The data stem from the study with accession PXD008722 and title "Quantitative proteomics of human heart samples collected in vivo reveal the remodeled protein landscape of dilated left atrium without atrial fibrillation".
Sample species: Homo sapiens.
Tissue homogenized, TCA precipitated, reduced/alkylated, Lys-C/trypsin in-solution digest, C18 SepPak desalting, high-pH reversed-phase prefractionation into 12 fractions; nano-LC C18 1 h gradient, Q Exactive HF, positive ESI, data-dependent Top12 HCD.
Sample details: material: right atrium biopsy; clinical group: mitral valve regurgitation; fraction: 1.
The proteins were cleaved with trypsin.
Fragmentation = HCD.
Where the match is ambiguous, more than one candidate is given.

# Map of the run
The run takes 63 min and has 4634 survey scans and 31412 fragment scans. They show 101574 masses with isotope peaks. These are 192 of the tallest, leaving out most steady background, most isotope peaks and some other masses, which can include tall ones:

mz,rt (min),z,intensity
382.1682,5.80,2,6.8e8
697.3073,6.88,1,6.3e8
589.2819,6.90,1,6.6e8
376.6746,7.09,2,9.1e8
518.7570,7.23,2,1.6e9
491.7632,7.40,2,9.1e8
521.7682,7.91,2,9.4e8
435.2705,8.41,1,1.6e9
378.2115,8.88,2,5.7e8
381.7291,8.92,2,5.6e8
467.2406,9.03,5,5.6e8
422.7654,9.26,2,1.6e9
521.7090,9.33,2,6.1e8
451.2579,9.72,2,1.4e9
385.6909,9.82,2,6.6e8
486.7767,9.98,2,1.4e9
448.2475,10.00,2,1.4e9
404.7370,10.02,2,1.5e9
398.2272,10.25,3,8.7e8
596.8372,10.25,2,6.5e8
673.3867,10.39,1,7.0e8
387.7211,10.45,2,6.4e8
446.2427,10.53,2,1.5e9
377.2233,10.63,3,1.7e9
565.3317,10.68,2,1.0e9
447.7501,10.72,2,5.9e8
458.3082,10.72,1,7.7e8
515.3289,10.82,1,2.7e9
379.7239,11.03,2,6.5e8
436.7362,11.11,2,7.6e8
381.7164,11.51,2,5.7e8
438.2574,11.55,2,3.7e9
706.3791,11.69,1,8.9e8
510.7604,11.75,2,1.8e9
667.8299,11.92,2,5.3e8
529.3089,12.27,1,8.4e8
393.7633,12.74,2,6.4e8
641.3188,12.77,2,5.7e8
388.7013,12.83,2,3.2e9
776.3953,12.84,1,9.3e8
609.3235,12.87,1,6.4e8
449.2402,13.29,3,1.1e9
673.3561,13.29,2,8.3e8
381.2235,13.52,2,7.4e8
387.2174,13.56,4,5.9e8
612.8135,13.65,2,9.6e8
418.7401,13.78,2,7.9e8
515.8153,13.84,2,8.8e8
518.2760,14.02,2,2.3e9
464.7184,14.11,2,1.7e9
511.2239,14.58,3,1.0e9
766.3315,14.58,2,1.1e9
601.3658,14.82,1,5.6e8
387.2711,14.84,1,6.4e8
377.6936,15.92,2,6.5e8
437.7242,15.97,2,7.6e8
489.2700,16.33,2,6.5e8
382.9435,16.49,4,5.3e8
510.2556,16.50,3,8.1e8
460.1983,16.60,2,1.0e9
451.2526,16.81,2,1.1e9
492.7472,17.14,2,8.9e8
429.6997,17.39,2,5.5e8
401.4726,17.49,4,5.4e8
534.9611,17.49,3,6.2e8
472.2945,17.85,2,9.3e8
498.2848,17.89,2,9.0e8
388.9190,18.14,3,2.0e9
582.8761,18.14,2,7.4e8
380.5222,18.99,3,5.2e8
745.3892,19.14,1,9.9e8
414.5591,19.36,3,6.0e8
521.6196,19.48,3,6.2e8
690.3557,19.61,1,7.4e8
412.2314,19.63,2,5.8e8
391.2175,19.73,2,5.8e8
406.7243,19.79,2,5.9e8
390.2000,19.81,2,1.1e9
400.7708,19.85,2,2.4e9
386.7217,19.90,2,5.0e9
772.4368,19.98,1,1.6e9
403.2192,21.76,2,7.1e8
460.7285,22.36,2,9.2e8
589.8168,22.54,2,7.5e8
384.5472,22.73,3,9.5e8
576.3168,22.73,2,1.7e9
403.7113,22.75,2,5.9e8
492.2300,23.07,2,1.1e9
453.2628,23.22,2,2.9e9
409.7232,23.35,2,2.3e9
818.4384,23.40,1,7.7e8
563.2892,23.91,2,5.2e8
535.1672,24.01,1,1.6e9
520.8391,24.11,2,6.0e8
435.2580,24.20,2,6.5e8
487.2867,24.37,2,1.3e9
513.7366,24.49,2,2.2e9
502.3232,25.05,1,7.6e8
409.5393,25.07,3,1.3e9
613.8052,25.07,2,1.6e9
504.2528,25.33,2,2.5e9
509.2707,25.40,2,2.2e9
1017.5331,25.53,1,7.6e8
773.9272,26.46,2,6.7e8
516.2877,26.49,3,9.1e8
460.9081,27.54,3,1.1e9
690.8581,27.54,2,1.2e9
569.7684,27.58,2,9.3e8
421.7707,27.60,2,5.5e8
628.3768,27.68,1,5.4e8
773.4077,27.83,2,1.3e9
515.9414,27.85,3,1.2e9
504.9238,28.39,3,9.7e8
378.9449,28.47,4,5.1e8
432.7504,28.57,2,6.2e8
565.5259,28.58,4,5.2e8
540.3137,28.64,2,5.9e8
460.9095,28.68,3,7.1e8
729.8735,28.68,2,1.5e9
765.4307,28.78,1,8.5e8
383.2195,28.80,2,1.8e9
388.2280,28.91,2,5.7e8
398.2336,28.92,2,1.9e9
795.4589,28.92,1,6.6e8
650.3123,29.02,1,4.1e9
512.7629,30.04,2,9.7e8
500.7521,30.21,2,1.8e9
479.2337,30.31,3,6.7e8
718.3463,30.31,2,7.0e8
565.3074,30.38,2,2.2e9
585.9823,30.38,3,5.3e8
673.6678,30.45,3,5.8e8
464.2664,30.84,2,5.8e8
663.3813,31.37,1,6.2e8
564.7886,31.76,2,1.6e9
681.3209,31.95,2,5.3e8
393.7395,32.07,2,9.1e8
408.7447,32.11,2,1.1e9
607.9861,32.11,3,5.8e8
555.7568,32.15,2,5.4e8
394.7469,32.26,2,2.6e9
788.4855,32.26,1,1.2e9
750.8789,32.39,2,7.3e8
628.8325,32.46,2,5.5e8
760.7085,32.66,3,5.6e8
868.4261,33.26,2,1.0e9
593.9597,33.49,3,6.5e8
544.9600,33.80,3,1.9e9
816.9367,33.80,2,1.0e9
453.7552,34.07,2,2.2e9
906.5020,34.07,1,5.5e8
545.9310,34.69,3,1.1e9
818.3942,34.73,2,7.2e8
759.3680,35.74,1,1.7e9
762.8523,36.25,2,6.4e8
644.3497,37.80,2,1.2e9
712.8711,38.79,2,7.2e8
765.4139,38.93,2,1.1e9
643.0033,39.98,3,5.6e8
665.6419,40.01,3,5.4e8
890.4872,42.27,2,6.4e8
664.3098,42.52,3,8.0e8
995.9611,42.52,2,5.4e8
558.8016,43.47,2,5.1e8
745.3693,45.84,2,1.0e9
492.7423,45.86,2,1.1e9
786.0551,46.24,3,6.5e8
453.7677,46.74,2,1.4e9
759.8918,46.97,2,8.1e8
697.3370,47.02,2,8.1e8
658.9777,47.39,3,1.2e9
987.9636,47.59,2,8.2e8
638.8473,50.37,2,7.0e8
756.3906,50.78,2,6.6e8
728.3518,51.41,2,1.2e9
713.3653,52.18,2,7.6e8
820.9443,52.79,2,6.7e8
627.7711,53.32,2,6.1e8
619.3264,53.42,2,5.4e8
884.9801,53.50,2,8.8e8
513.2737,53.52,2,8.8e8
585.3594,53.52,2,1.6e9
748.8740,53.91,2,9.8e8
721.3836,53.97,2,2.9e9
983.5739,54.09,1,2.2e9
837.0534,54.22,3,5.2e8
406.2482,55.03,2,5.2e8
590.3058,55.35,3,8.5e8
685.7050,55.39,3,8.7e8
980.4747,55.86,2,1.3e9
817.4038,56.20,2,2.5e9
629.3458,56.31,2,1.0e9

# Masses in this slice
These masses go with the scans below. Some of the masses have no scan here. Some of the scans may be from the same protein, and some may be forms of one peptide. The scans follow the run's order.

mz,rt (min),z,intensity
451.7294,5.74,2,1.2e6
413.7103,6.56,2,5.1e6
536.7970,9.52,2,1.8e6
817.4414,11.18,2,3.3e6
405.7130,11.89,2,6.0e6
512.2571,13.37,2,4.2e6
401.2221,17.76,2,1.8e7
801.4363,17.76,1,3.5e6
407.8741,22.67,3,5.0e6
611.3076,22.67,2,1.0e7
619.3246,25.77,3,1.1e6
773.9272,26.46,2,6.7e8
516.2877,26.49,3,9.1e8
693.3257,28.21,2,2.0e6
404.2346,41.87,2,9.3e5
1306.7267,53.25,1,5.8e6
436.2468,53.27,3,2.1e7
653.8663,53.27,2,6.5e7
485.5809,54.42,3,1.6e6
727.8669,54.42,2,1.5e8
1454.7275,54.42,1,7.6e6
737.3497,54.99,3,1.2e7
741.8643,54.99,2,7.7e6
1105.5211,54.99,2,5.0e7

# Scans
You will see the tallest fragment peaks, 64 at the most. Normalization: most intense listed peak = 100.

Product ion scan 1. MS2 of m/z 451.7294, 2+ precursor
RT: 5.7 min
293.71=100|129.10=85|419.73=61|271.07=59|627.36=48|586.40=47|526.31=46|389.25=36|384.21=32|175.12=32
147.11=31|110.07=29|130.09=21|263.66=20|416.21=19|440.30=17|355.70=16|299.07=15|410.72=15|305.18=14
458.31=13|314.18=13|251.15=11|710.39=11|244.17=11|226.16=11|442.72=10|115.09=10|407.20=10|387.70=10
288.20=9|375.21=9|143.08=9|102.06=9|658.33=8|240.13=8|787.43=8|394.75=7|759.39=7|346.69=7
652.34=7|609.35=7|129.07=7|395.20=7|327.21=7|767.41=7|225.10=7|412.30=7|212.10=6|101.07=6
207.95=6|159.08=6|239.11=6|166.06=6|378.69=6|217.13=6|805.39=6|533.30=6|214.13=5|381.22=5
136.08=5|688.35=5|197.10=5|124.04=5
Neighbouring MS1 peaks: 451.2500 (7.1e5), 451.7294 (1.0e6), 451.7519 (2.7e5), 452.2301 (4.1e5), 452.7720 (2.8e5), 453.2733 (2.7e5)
Likeliest peptide: AGM[Oxidation]THTLR
Conf.: 0.99
Protein: Ribosomal protein uL3-like (RPL3L, Q92901)
Peaks accounted for: 175.12 = y1 | 288.20 = y2 | 389.25 = y3 | 526.31 = y4 | 263.66 = y4²⁺ | 627.36 = y5 | 314.18 = y5²⁺ | 387.70 = y6²⁺ | 416.21 = y7²⁺ | 129.07 = b2 | 609.35 = y5-H2O | 305.18 = y5-H2O²⁺ | 710.39 = y6-CH4SO | 355.70 = y6-CH4SO²⁺ | 378.69 = y6-H2O²⁺ | 767.41 = y7-CH4SO | 384.21 = y7-CH4SO²⁺ | 407.20 = y7-H2O²⁺ | 212.10 = b3-CH4SO | 101.07 = a2 | 419.73 = precursor-CH4SO²⁺ | 442.72 = precursor-H2O²⁺ | 110.07 = Imm-H

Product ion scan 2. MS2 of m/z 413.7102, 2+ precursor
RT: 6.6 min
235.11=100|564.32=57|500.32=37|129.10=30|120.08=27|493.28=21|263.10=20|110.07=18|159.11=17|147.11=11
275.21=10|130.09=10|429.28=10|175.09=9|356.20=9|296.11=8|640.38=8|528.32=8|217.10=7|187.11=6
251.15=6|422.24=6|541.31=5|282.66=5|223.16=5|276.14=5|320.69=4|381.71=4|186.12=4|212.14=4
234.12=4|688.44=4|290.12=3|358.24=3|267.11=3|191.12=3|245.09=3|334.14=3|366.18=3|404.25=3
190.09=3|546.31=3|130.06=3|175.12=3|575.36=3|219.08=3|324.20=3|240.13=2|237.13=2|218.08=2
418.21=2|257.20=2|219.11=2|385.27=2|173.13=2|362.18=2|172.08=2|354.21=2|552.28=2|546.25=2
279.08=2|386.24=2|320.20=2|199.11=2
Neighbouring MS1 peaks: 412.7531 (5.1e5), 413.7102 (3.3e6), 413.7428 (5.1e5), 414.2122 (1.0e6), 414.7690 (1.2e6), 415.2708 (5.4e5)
Likeliest peptide: DFAAM[Oxidation]KK
Conf.: 0.99
Protein: Ribosomal protein uL3-like (RPL3L, Q92901)
Peaks accounted for: 147.11 = y1 | 275.21 = y2 | 422.24 = y3 | 493.28 = y4 | 564.32 = y5 | 282.66 = y5²⁺ | 356.20 = y6²⁺ | 263.10 = b2 | 334.14 = b3 | 129.10 = y1-H2O | 130.09 = y1-NH3 | 257.20 = y2-H2O | 358.24 = y3-CH4SO | 429.28 = y4-CH4SO | 500.32 = y5-CH4SO | 324.20 = y6-CH4SO²⁺ | 245.09 = b2-H2O | 235.11 = a2 | 381.71 = precursor-CH4SO²⁺ | 191.12 = internal FA-CO | 219.08 = internal AM[Oxidation] | 219.11 = internal FA | 276.14 = internal M[Oxidation]K | 290.12 = internal AAM[Oxidation] | 418.21 = internal AAM[Oxidation]K | 120.08 = Imm-F

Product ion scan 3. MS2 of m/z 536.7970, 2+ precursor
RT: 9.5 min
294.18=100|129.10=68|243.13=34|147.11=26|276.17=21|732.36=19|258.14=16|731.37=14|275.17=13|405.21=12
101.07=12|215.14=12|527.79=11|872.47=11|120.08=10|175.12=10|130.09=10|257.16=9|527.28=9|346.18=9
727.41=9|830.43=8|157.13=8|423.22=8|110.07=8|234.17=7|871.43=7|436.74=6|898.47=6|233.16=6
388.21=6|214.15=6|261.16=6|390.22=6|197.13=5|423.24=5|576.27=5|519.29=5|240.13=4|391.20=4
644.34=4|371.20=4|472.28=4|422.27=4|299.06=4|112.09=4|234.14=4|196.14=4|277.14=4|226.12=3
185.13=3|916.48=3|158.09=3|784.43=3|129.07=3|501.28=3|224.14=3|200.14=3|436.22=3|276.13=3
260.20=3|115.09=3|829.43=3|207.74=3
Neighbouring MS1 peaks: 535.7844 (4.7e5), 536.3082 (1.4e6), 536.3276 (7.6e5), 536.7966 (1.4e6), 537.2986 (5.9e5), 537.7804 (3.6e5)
Likeliest peptide: ALRGVTEGNR
Conf.: 0.99
Protein: SPATS2-like protein (SPATS2L, Q9NUQ6)
Peaks accounted for: 175.12 = y1 | 346.18 = y3 | 576.27 = y5 | 732.36 = y7 | 185.13 = b2 | 727.41 = b7 | 784.43 = b8 | 898.47 = b9 | 158.09 = y1-NH3 | 871.43 = y8-NH3 | 436.22 = y8-NH3²⁺ | 157.13 = a2 | 527.79 = precursor-H2O²⁺ | 112.09 = Imm-R-NH3

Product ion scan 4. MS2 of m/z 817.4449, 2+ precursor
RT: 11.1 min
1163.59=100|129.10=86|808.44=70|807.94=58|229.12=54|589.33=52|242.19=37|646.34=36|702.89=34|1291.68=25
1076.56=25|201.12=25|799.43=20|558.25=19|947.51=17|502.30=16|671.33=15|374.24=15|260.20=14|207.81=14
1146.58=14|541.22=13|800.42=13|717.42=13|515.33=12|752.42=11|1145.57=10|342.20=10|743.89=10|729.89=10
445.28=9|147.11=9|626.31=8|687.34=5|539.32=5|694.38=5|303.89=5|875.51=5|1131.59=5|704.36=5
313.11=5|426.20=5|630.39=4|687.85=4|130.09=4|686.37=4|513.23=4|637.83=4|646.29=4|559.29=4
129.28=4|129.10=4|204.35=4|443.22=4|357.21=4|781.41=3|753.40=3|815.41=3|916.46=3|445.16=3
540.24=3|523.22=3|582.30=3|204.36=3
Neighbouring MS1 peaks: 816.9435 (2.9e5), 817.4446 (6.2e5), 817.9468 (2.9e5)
Likeliest peptide: EVLKSEETSKNQIK as its M+1 isotope
Conf.: 0.98
Protein: Ubiquitin-conjugating enzyme E2 K (UBE2K, P61086)
Peaks accounted for: 147.11 = y1 | 260.20 = y2 | 502.30 = y4 | 630.39 = y5 | 717.42 = y6 | 947.51 = y8 | 1076.56 = y9 | 1163.59 = y10 | 582.30 = y10²⁺ | 1291.68 = y11 | 646.34 = y11²⁺ | 702.89 = y12²⁺ | 752.42 = y13²⁺ | 229.12 = b2 | 342.20 = b3 | 686.37 = b6 | 815.41 = b7 | 916.46 = b8 | 1131.59 = b10 | 687.34 = b12²⁺ | 743.89 = b13²⁺ | 129.10 = y1-H2O | 130.09 = y1-NH3 | 242.19 = y2-H2O | 1145.57 = y10-H2O | 637.83 = y11-NH3²⁺ | 539.32 = b5-H2O | 201.12 = a2 | 807.94 = precursor-H2O²⁺ | 808.44 = precursor-H2O²⁺ isotope | 1146.58 = y10-H2O isotope

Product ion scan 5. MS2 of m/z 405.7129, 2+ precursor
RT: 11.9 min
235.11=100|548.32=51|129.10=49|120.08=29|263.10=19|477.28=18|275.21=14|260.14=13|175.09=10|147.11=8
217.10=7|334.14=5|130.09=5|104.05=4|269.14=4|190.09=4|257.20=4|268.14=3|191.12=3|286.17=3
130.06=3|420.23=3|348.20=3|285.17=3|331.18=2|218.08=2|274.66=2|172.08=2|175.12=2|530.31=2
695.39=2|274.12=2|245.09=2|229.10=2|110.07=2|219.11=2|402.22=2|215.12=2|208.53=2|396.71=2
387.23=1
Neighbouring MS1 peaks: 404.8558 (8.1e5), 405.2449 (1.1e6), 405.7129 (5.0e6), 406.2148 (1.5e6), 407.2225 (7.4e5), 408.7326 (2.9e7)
Against scan 2, this peptide measures about 15.99 Da lighter. Recurring here: scan 2's b2, b3, y1 and y2. Shifted by that mass, divided by the ion's charge: scan 2's y4 to 477.28, y5 to 548.32, y5²⁺ to 274.66, y6²⁺ to 348.20.
Likeliest peptide: DFAAMKK
Conf.: 0.95
Protein: Ribosomal protein uL3-like (RPL3L, Q92901)
Peaks accounted for: 147.11 = y1 | 275.21 = y2 | 477.28 = y4 | 548.32 = y5 | 274.66 = y5²⁺ | 695.39 = y6 | 348.20 = y6²⁺ | 263.10 = b2 | 334.14 = b3 | 129.10 = y1-H2O | 130.09 = y1-NH3 | 257.20 = y2-H2O | 245.09 = b2-H2O | 235.11 = a2 | 396.71 = precursor-H2O²⁺ | 191.12 = internal FA-CO | 219.11 = internal FA | 260.14 = internal MK | 274.12 = internal AAM | 331.18 = internal AMK | 402.22 = internal AAMK | 104.05 = Imm-M | 120.08 = Imm-F

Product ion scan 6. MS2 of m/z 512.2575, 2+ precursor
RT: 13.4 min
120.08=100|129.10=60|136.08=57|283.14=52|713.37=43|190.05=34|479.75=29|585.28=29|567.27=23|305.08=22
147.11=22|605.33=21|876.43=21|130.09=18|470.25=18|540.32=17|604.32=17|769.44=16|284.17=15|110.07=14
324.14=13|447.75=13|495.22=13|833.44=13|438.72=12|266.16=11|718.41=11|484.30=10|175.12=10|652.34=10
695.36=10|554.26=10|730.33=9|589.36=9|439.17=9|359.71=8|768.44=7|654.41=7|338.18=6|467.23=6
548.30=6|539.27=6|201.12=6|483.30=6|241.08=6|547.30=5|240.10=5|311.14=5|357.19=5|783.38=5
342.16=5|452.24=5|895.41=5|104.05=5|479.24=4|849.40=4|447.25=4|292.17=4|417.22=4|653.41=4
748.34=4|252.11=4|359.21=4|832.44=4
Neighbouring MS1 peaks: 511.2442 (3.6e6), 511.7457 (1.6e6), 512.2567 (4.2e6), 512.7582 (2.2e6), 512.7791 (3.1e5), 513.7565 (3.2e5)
Likeliest peptide: FYKDWHK
Conf.: 0.99
Protein: Ribosomal protein uL3-like (RPL3L, Q92901)
Peaks accounted for: 147.11 = y1 | 284.17 = y2 | 470.25 = y3 | 585.28 = y4 | 713.37 = y5 | 357.19 = y5²⁺ | 876.43 = y6 | 438.72 = y6²⁺ | 311.14 = b2 | 554.26 = b4 | 129.10 = y1-H2O | 130.09 = y1-NH3 | 266.16 = y2-H2O | 452.24 = y3-H2O | 567.27 = y4-H2O | 695.36 = y5-H2O | 283.14 = a2 | 292.17 = internal YK | 324.14 = internal WH | 439.17 = internal DWH | 110.07 = Imm-H | 120.08 = Imm-F | 136.08 = Imm-Y

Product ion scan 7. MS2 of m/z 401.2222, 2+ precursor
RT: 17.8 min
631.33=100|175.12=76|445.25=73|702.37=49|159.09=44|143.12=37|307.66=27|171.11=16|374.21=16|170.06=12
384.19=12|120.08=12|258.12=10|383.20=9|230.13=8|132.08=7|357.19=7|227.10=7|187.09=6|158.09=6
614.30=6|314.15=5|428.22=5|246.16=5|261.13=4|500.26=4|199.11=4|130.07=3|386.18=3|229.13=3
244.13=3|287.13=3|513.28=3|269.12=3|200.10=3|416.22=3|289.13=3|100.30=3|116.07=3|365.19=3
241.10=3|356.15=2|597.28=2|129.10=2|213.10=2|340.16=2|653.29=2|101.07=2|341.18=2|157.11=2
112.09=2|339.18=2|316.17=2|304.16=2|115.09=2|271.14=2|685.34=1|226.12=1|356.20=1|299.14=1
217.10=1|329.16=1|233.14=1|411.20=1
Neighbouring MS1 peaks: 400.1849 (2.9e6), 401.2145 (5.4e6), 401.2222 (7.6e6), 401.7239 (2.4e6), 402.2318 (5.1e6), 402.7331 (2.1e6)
Likeliest peptide: VAWAQAR
Conf.: 0.99
Protein: Ribosomal protein uL3-like (RPL3L, Q92901)
Peaks accounted for: 175.12 = y1 | 246.16 = y2 | 374.21 = y3 | 445.25 = y4 | 631.33 = y5 | 316.17 = y5²⁺ | 702.37 = y6 | 171.11 = b2 | 357.19 = b3 | 428.22 = b4 | 157.11 = y1-H2O | 158.09 = y1-NH3 | 229.13 = y2-NH3 | 356.20 = y3-H2O | 614.30 = y5-NH3 | 307.66 = y5-NH3²⁺ | 685.34 = y6-NH3 | 339.18 = b3-H2O | 143.12 = a2 | 200.10 = internal AQ | 230.13 = internal AW-CO | 258.12 = internal AW | 271.14 = internal AQA | 329.16 = internal AWA | 386.18 = internal WAQ | 101.07 = Imm-Q | 112.09 = Imm-R-NH3 | 159.09 = Imm-W

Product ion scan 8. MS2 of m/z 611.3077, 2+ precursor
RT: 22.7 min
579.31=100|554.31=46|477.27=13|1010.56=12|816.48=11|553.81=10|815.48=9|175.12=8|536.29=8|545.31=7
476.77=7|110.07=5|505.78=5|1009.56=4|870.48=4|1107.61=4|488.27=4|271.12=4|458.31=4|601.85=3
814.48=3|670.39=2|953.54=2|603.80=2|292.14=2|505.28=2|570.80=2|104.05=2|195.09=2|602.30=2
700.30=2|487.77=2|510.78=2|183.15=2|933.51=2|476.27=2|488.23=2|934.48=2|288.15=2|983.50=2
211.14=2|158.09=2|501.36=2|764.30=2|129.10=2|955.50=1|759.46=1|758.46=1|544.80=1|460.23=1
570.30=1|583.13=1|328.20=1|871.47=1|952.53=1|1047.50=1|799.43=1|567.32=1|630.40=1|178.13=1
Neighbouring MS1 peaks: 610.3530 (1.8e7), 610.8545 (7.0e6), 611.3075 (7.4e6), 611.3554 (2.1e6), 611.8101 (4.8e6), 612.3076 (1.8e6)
Likeliest peptide: MRAEM[Oxidation]ELGLR
Conf.: 0.90
Protein: Hexokinase-1 (HK1, P19367)
Peaks accounted for: 175.12 = y1 | 458.31 = y4 | 288.15 = b2 | 488.23 = b4 | 764.30 = b6 | 1047.50 = b9 | 158.09 = y1-NH3 | 328.20 = y3-NH3 | 670.39 = y6-CH4SO | 799.43 = y7-CH4SO | 271.12 = b2-NH3 | 700.30 = b6-CH4SO | 983.50 = b9-CH4SO | 460.23 = a4 | 579.31 = precursor-CH4SO²⁺ | 602.30 = precursor-H2O²⁺ | 104.05 = Imm-M

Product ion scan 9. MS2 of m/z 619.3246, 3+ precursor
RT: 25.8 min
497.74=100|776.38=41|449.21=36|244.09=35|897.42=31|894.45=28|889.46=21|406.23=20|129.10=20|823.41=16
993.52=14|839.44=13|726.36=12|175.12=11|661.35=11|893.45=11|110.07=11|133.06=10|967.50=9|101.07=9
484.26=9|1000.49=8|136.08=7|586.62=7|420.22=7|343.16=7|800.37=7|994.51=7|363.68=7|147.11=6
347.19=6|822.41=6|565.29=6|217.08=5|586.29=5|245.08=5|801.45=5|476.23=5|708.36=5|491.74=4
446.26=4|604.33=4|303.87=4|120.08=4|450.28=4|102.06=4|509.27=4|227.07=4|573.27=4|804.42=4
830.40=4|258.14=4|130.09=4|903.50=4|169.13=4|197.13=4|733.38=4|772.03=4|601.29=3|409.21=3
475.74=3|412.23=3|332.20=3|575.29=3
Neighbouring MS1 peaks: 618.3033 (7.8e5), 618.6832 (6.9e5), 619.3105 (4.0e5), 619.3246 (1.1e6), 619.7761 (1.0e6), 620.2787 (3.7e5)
Likeliest peptide: KAHIM[Oxidation]EIQLN[Deamidated]GGTVAEK
Conf.: 0.99
Protein: Ribosomal protein uL3-like (RPL3L, Q92901)
Peaks accounted for: 147.11 = y1 | 347.19 = y3 | 446.26 = y4 | 604.33 = y6 | 661.35 = y7 | 776.38 = y8 | 889.46 = y9 | 450.28 = b4 | 726.36 = b6 | 363.68 = b6²⁺ | 839.44 = b7 | 420.22 = b7²⁺ | 967.50 = b8 | 484.26 = b8²⁺ | 129.10 = y1-H2O | 130.09 = y1-NH3 | 258.14 = y2-H2O | 1000.49 = y10-NH3 | 903.50 = b8-CH4SO | 475.74 = b8-NH3²⁺ | 343.16 = internal LN[Deamidated]GG | 101.07 = Imm-Q | 102.06 = Imm-E | 110.07 = Imm-H

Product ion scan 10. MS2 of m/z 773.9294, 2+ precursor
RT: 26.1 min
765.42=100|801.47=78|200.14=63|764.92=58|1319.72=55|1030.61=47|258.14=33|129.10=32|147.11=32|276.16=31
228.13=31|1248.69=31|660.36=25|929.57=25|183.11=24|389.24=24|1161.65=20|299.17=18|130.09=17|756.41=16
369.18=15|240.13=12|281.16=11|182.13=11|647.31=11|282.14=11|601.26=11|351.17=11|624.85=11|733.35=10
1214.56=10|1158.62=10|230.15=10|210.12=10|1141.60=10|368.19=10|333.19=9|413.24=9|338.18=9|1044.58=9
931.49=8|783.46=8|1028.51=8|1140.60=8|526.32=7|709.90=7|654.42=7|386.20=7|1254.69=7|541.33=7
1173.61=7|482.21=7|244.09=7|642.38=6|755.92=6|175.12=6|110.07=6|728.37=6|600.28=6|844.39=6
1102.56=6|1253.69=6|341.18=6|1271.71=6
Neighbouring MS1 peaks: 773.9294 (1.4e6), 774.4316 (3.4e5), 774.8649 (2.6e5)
Likeliest peptide: QVASMTKPTTIIEK
Conf.: 0.99
Protein: Fatty acid-binding protein, heart (FABP3, P05413)
Peaks accounted for: 147.11 = y1 | 276.16 = y2 | 389.24 = y3 | 801.47 = y7 | 929.57 = y8 | 1030.61 = y9 | 1161.65 = y10 | 1248.69 = y11 | 624.85 = y11²⁺ | 1319.72 = y12 | 660.36 = y12²⁺ | 709.90 = y13²⁺ | 228.13 = b2 | 299.17 = b3 | 386.20 = b4 | 1158.62 = b11 | 1271.71 = b12 | 129.10 = y1-H2O | 130.09 = y1-NH3 | 258.14 = y2-H2O | 783.46 = y7-H2O | 210.12 = b2-H2O | 281.16 = b3-H2O | 282.14 = b3-NH3 | 368.19 = b4-H2O | 369.18 = b4-NH3 | 600.28 = b6-H2O | 601.26 = b6-NH3 | 728.37 = b7-H2O | 1028.51 = b10-NH3 | 1140.60 = b11-H2O | 1141.60 = b11-NH3 | 1253.69 = b12-H2O | 200.14 = a2 | 764.92 = precursor-H2O²⁺ | 765.42 = precursor-NH3²⁺ | 230.15 = internal TK | 413.24 = internal PTTI | 526.32 = internal PTTII | 1254.69 = b12-H2O isotope

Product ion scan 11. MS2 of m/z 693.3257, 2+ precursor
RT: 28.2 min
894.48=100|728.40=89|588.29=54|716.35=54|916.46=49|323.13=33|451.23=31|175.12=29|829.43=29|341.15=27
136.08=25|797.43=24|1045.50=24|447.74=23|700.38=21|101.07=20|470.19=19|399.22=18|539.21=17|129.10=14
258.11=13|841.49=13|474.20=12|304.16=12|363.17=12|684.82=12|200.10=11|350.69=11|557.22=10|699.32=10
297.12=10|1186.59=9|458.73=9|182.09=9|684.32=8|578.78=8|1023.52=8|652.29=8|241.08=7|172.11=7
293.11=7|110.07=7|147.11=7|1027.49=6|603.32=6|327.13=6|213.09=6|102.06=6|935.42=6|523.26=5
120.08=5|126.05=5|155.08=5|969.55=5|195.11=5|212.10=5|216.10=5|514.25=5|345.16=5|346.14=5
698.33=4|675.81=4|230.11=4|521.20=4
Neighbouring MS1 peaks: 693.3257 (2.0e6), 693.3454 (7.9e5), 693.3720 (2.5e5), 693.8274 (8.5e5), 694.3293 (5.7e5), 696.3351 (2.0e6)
Likeliest peptide: [Gln->pyro-Glu]-QTQESIQHFER
Conf.: 0.99
Protein: Putative monooxygenase p33MONOX (KIAA1191, Q96A73)
Peaks accounted for: 175.12 = y1 | 304.16 = y2 | 451.23 = y3 | 588.29 = y4 | 716.35 = y5 | 829.43 = y6 | 916.46 = y7 | 458.73 = y7²⁺ | 1045.50 = y8 | 523.26 = y8²⁺ | 213.09 = b2 | 341.15 = b3 | 470.19 = b4 | 557.22 = b5 | 935.42 = b8 | 698.33 = y5-H2O | 699.32 = y5-NH3 | 1027.49 = y8-H2O | 514.25 = y8-H2O²⁺ | 578.78 = y9-NH3²⁺ | 323.13 = b3-H2O | 539.21 = b5-H2O | 652.29 = b6-H2O | 684.32 = precursor-H2O²⁺ | 684.82 = precursor-NH3²⁺ | 212.10 = internal TQ-H2O | 230.11 = internal TQ | 258.11 = internal QE | 101.07 = Imm-Q | 102.06 = Imm-E | 110.07 = Imm-H | 120.08 = Imm-F
Likely co-fragmented peptide: QAYEPPPPPAYR [z=2] - 200.10 = b2 | 363.17 = b3 | 603.32 = y5 | 700.38 = y6 | 797.43 = y7 | 894.48 = y8 | 1023.52 = y9 | 1186.59 = y10

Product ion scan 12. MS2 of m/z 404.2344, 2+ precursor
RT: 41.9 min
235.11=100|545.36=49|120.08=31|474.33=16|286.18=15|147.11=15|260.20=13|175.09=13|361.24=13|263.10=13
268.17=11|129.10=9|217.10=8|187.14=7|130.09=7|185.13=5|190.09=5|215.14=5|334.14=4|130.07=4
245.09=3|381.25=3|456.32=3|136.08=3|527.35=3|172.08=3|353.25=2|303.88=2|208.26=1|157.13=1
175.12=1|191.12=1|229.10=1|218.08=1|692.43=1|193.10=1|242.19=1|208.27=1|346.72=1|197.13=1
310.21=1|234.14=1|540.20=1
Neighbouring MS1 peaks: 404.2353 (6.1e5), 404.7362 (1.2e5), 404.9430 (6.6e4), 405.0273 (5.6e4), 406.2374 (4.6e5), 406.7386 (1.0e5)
Likeliest peptide: DFALTIK
Conf.: 0.99
Protein: Probable ATP-dependent RNA helicase DDX60 (DDX60, Q8IY21)
Peaks accounted for: 147.11 = y1 | 260.20 = y2 | 361.24 = y3 | 474.33 = y4 | 545.36 = y5 | 692.43 = y6 | 346.72 = y6²⁺ | 263.10 = b2 | 334.14 = b3 | 129.10 = y1-H2O | 130.09 = y1-NH3 | 242.19 = y2-H2O | 456.32 = y4-H2O | 527.35 = y5-H2O | 245.09 = b2-H2O | 235.11 = a2 | 157.13 = internal AL-CO | 185.13 = internal AL | 187.14 = internal LT-CO | 197.13 = internal LT-H2O | 215.14 = internal LT | 268.17 = internal ALT-H2O | 286.18 = internal ALT | 120.08 = Imm-F

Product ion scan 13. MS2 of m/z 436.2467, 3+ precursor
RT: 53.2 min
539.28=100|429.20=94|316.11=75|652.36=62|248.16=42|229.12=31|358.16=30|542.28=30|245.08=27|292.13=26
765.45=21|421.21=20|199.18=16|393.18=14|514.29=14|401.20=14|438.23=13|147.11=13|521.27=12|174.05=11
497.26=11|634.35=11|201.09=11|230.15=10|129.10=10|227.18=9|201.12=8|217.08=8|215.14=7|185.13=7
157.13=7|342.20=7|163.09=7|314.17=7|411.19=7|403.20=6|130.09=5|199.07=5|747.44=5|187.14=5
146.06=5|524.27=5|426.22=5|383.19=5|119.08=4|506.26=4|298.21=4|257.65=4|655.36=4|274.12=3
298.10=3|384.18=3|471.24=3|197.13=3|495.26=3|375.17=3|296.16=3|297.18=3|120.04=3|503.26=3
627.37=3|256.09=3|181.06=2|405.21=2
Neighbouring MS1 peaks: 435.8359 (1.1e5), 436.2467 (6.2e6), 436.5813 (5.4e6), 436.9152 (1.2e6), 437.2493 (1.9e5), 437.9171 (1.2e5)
Likeliest peptide: IDEAILITW[Trp->Kynurenin]TK
Conf.: 0.90
Protein: Hexokinase-1 (HK1, P19367)
Peaks accounted for: 147.11 = y1 | 248.16 = y2 | 438.23 = y3 | 539.28 = y4 | 652.36 = y5 | 765.45 = y6 | 229.12 = b2 | 358.16 = b3 | 429.20 = b4 | 542.28 = b5 | 655.36 = b6 | 129.10 = y1-H2O | 130.09 = y1-NH3 | 230.15 = y2-H2O | 421.21 = y3-NH3 | 521.27 = y4-H2O | 634.35 = y5-H2O | 747.44 = y6-H2O | 411.19 = b4-H2O | 524.27 = b5-H2O | 201.12 = a2 | 401.20 = a4 | 514.29 = a5 | 627.37 = a6 | 157.13 = internal AI-CO | 185.13 = internal AI | 187.14 = internal IT-CO | 197.13 = internal IT-H2O | 199.18 = internal IL-CO | 201.09 = internal EA | 215.14 = internal IT | 217.08 = internal DE-CO | 227.18 = internal IL | 245.08 = internal DE | 274.12 = internal TW[Trp->Kynurenin]-H2O | 292.13 = internal TW[Trp->Kynurenin] | 296.16 = internal EAI-H2O | 298.10 = internal DEA-H2O | 298.21 = internal AIL | 314.17 = internal EAI | 316.11 = internal DEA | 375.17 = internal TW[Trp->Kynurenin]T-H2O | 393.18 = internal TW[Trp->Kynurenin]T | 405.21 = internal ITW[Trp->Kynurenin] | 506.26 = internal ITW[Trp->Kynurenin]T

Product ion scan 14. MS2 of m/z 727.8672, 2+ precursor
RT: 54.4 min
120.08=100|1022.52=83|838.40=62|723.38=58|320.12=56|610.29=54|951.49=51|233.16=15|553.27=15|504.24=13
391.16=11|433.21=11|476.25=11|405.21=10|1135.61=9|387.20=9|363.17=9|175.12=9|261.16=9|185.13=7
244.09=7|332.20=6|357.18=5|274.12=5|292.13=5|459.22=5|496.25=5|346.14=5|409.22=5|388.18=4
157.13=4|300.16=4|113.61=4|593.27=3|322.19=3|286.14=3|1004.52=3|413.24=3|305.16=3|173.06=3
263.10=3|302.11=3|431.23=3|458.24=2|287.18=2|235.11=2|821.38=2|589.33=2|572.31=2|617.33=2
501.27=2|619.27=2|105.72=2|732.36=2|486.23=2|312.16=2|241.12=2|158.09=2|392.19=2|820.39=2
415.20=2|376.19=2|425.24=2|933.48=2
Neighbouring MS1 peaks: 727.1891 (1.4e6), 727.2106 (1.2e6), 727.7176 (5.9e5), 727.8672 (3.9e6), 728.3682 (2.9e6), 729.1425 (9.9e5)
Likeliest peptide: GDFIALDLGGSSFR
Conf.: 0.99
Protein: Hexokinase-1 (HK1, P19367)
Peaks accounted for: 175.12 = y1 | 322.19 = y2 | 409.22 = y3 | 496.25 = y4 | 553.27 = y5 | 610.29 = y6 | 723.38 = y7 | 838.40 = y8 | 951.49 = y9 | 476.25 = y9²⁺ | 1022.52 = y10 | 1135.61 = y11 | 173.06 = b2 | 320.12 = b3 | 433.21 = b4 | 504.24 = b5 | 617.33 = b6 | 732.36 = b7 | 158.09 = y1-NH3 | 305.16 = y2-NH3 | 392.19 = y3-NH3 | 593.27 = y6-NH3 | 820.39 = y8-H2O | 821.38 = y8-NH3 | 933.48 = y9-H2O | 1004.52 = y10-H2O | 302.11 = b3-H2O | 415.20 = b4-H2O | 486.23 = b5-H2O | 292.13 = a3 | 405.21 = a4 | 589.33 = a6 | 157.13 = internal IA-CO | 185.13 = internal IA | 233.16 = internal FI-CO | 235.11 = internal SF | 261.16 = internal FI | 263.10 = internal DF | 286.14 = internal DLG | 300.16 = internal ALD | 332.20 = internal FIA | 376.19 = internal DFI | 413.24 = internal IALD | 120.08 = Imm-F

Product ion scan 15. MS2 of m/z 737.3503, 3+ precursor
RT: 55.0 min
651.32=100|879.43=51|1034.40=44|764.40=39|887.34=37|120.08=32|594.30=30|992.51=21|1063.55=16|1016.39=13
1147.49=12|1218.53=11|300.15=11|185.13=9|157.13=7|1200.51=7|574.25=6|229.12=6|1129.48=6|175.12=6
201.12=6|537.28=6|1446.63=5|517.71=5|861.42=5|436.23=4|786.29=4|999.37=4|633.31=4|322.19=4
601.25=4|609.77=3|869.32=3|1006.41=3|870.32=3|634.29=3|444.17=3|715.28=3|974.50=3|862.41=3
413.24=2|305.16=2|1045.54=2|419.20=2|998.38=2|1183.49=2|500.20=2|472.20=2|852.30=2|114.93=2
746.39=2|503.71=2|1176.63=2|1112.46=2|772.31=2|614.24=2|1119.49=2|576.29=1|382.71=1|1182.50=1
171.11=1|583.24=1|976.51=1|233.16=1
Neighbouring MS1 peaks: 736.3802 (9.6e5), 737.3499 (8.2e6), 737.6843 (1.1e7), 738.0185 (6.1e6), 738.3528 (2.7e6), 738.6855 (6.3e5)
Likeliest peptide: TPDGTENGDFLALDLGGTNFR
Conf.: 0.98
Protein: Hexokinase-1 (HK1, P19367)
Peaks accounted for: 175.12 = y1 | 322.19 = y2 | 436.23 = y3 | 537.28 = y4 | 594.30 = y5 | 651.32 = y6 | 764.40 = y7 | 382.71 = y7²⁺ | 879.43 = y8 | 992.51 = y9 | 1063.55 = y10 | 1176.63 = y11 | 472.20 = b5 | 601.25 = b6 | 715.28 = b7 | 772.31 = b8 | 887.34 = b9 | 1034.40 = b10 | 1147.49 = b11 | 1218.53 = b12 | 1446.63 = b14 | 305.16 = y2-NH3 | 419.20 = y3-NH3 | 576.29 = y5-H2O | 633.31 = y6-H2O | 634.29 = y6-NH3 | 746.39 = y7-H2O | 861.42 = y8-H2O | 974.50 = y9-H2O | 1045.54 = y10-H2O | 583.24 = b6-H2O | 869.32 = b9-H2O | 870.32 = b9-NH3 | 1016.39 = b10-H2O | 1129.48 = b11-H2O | 1200.51 = b12-H2O | 171.11 = a2 | 1006.41 = a10 | 1119.49 = a11 | 157.13 = internal LA-CO | 185.13 = internal LA | 201.12 = internal LD-CO | 229.12 = internal LD | 300.15 = internal ALD | 413.24 = internal LALD | 500.20 = internal PDGTE | 614.24 = internal PDGTEN | 120.08 = Imm-F

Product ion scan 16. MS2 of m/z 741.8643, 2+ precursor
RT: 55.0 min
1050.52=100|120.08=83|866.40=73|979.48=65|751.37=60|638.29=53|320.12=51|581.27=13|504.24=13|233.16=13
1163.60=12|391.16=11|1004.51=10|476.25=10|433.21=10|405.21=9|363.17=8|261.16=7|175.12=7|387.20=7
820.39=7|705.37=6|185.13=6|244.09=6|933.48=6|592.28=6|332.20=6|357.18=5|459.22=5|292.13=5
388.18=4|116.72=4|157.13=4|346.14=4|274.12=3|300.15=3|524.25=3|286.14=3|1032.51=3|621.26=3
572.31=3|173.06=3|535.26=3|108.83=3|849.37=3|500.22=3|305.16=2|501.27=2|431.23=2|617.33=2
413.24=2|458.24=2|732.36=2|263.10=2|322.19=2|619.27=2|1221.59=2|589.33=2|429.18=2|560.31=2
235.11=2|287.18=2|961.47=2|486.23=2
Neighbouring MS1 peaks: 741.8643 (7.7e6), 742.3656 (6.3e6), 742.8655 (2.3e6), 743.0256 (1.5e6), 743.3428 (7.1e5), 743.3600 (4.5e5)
Likeliest peptide: GDFIALDLGGSS[Formyl]FR
Conf.: 0.45
Alternatives: GDFIALDLGGS[Formyl]SFR (0.45)
Positional isomers that this scan does not fully resolve.
Protein: Hexokinase-1 (HK1, P19367)
Peaks accounted for (top candidate): 175.12 = y1 | 322.19 = y2 | 524.25 = y4 | 581.27 = y5 | 638.29 = y6 | 751.37 = y7 | 866.40 = y8 | 979.48 = y9 | 1050.52 = y10 | 1163.60 = y11 | 173.06 = b2 | 320.12 = b3 | 433.21 = b4 | 504.24 = b5 | 617.33 = b6 | 732.36 = b7 | 305.16 = y2-NH3 | 621.26 = y6-NH3 | 849.37 = y8-NH3 | 961.47 = y9-H2O | 1032.51 = y10-H2O | 486.23 = b5-H2O | 292.13 = a3 | 405.21 = a4 | 476.25 = a5 | 589.33 = a6 | 157.13 = internal IA-CO | 185.13 = internal IA | 233.16 = internal FI-CO | 235.11 = internal DF-CO | 261.16 = internal FI | 263.10 = internal DF | 286.14 = internal DLG | 300.15 = internal ALD | 332.20 = internal FIA | 413.24 = internal IALD | 120.08 = Imm-F

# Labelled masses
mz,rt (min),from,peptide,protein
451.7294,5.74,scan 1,AGM[Oxidation]THTLR,RPL3L
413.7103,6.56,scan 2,DFAAM[Oxidation]KK,RPL3L
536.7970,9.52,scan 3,ALRGVTEGNR,SPATS2L
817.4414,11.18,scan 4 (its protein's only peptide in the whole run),EVLKSEETSKNQIK as its M+1 isotope,UBE2K (rests on one peptide)
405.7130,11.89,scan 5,DFAAMKK,RPL3L
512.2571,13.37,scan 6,FYKDWHK,RPL3L
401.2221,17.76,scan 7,VAWAQAR,RPL3L
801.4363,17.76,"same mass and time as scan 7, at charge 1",VAWAQAR,RPL3L
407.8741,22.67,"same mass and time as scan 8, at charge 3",MRAEM[Oxidation]ELGLR,HK1
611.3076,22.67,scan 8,MRAEM[Oxidation]ELGLR,HK1
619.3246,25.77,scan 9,KAHIM[Oxidation]EIQLN[Deamidated]GGTVAEK,RPL3L
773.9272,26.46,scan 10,QVASMTKPTTIIEK,FABP3
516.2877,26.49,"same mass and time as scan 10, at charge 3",QVASMTKPTTIIEK,FABP3
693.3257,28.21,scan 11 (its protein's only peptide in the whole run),[Gln->pyro-Glu]-QTQESIQHFER,KIAA1191 (rests on one peptide)
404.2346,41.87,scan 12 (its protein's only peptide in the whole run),DFALTIK,DDX60 (rests on one peptide)
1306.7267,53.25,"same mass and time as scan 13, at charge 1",IDEAILITW[Trp->Kynurenin]TK,HK1
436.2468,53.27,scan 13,IDEAILITW[Trp->Kynurenin]TK,HK1
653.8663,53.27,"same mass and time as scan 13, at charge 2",IDEAILITW[Trp->Kynurenin]TK,HK1
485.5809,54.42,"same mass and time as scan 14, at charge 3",GDFIALDLGGSSFR,HK1
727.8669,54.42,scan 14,GDFIALDLGGSSFR,HK1
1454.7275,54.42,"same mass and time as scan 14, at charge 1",GDFIALDLGGSSFR,HK1
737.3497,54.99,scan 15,TPDGTENGDFLALDLGGTNFR,HK1
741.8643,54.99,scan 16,GDFIALDLGGSS[Formyl]FR (site uncertain),HK1
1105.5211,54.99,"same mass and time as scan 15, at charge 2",TPDGTENGDFLALDLGGTNFR,HK1

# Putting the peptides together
- Scans 1, 2, 5, 6, 7 and 9: 5 peptides of Ribosomal protein uL3-like (RPL3L, Q92901). These scans cover residues 51-58, 118-124, 149-155 and 177-200 of its 407 residues.
- Scans 8, 13, 14, 15 and 16: 4 peptides of Hexokinase-1 (HK1, P19367). These scans cover residues 78-91, 163-173, 491-500 and 519-539 of its 917 residues.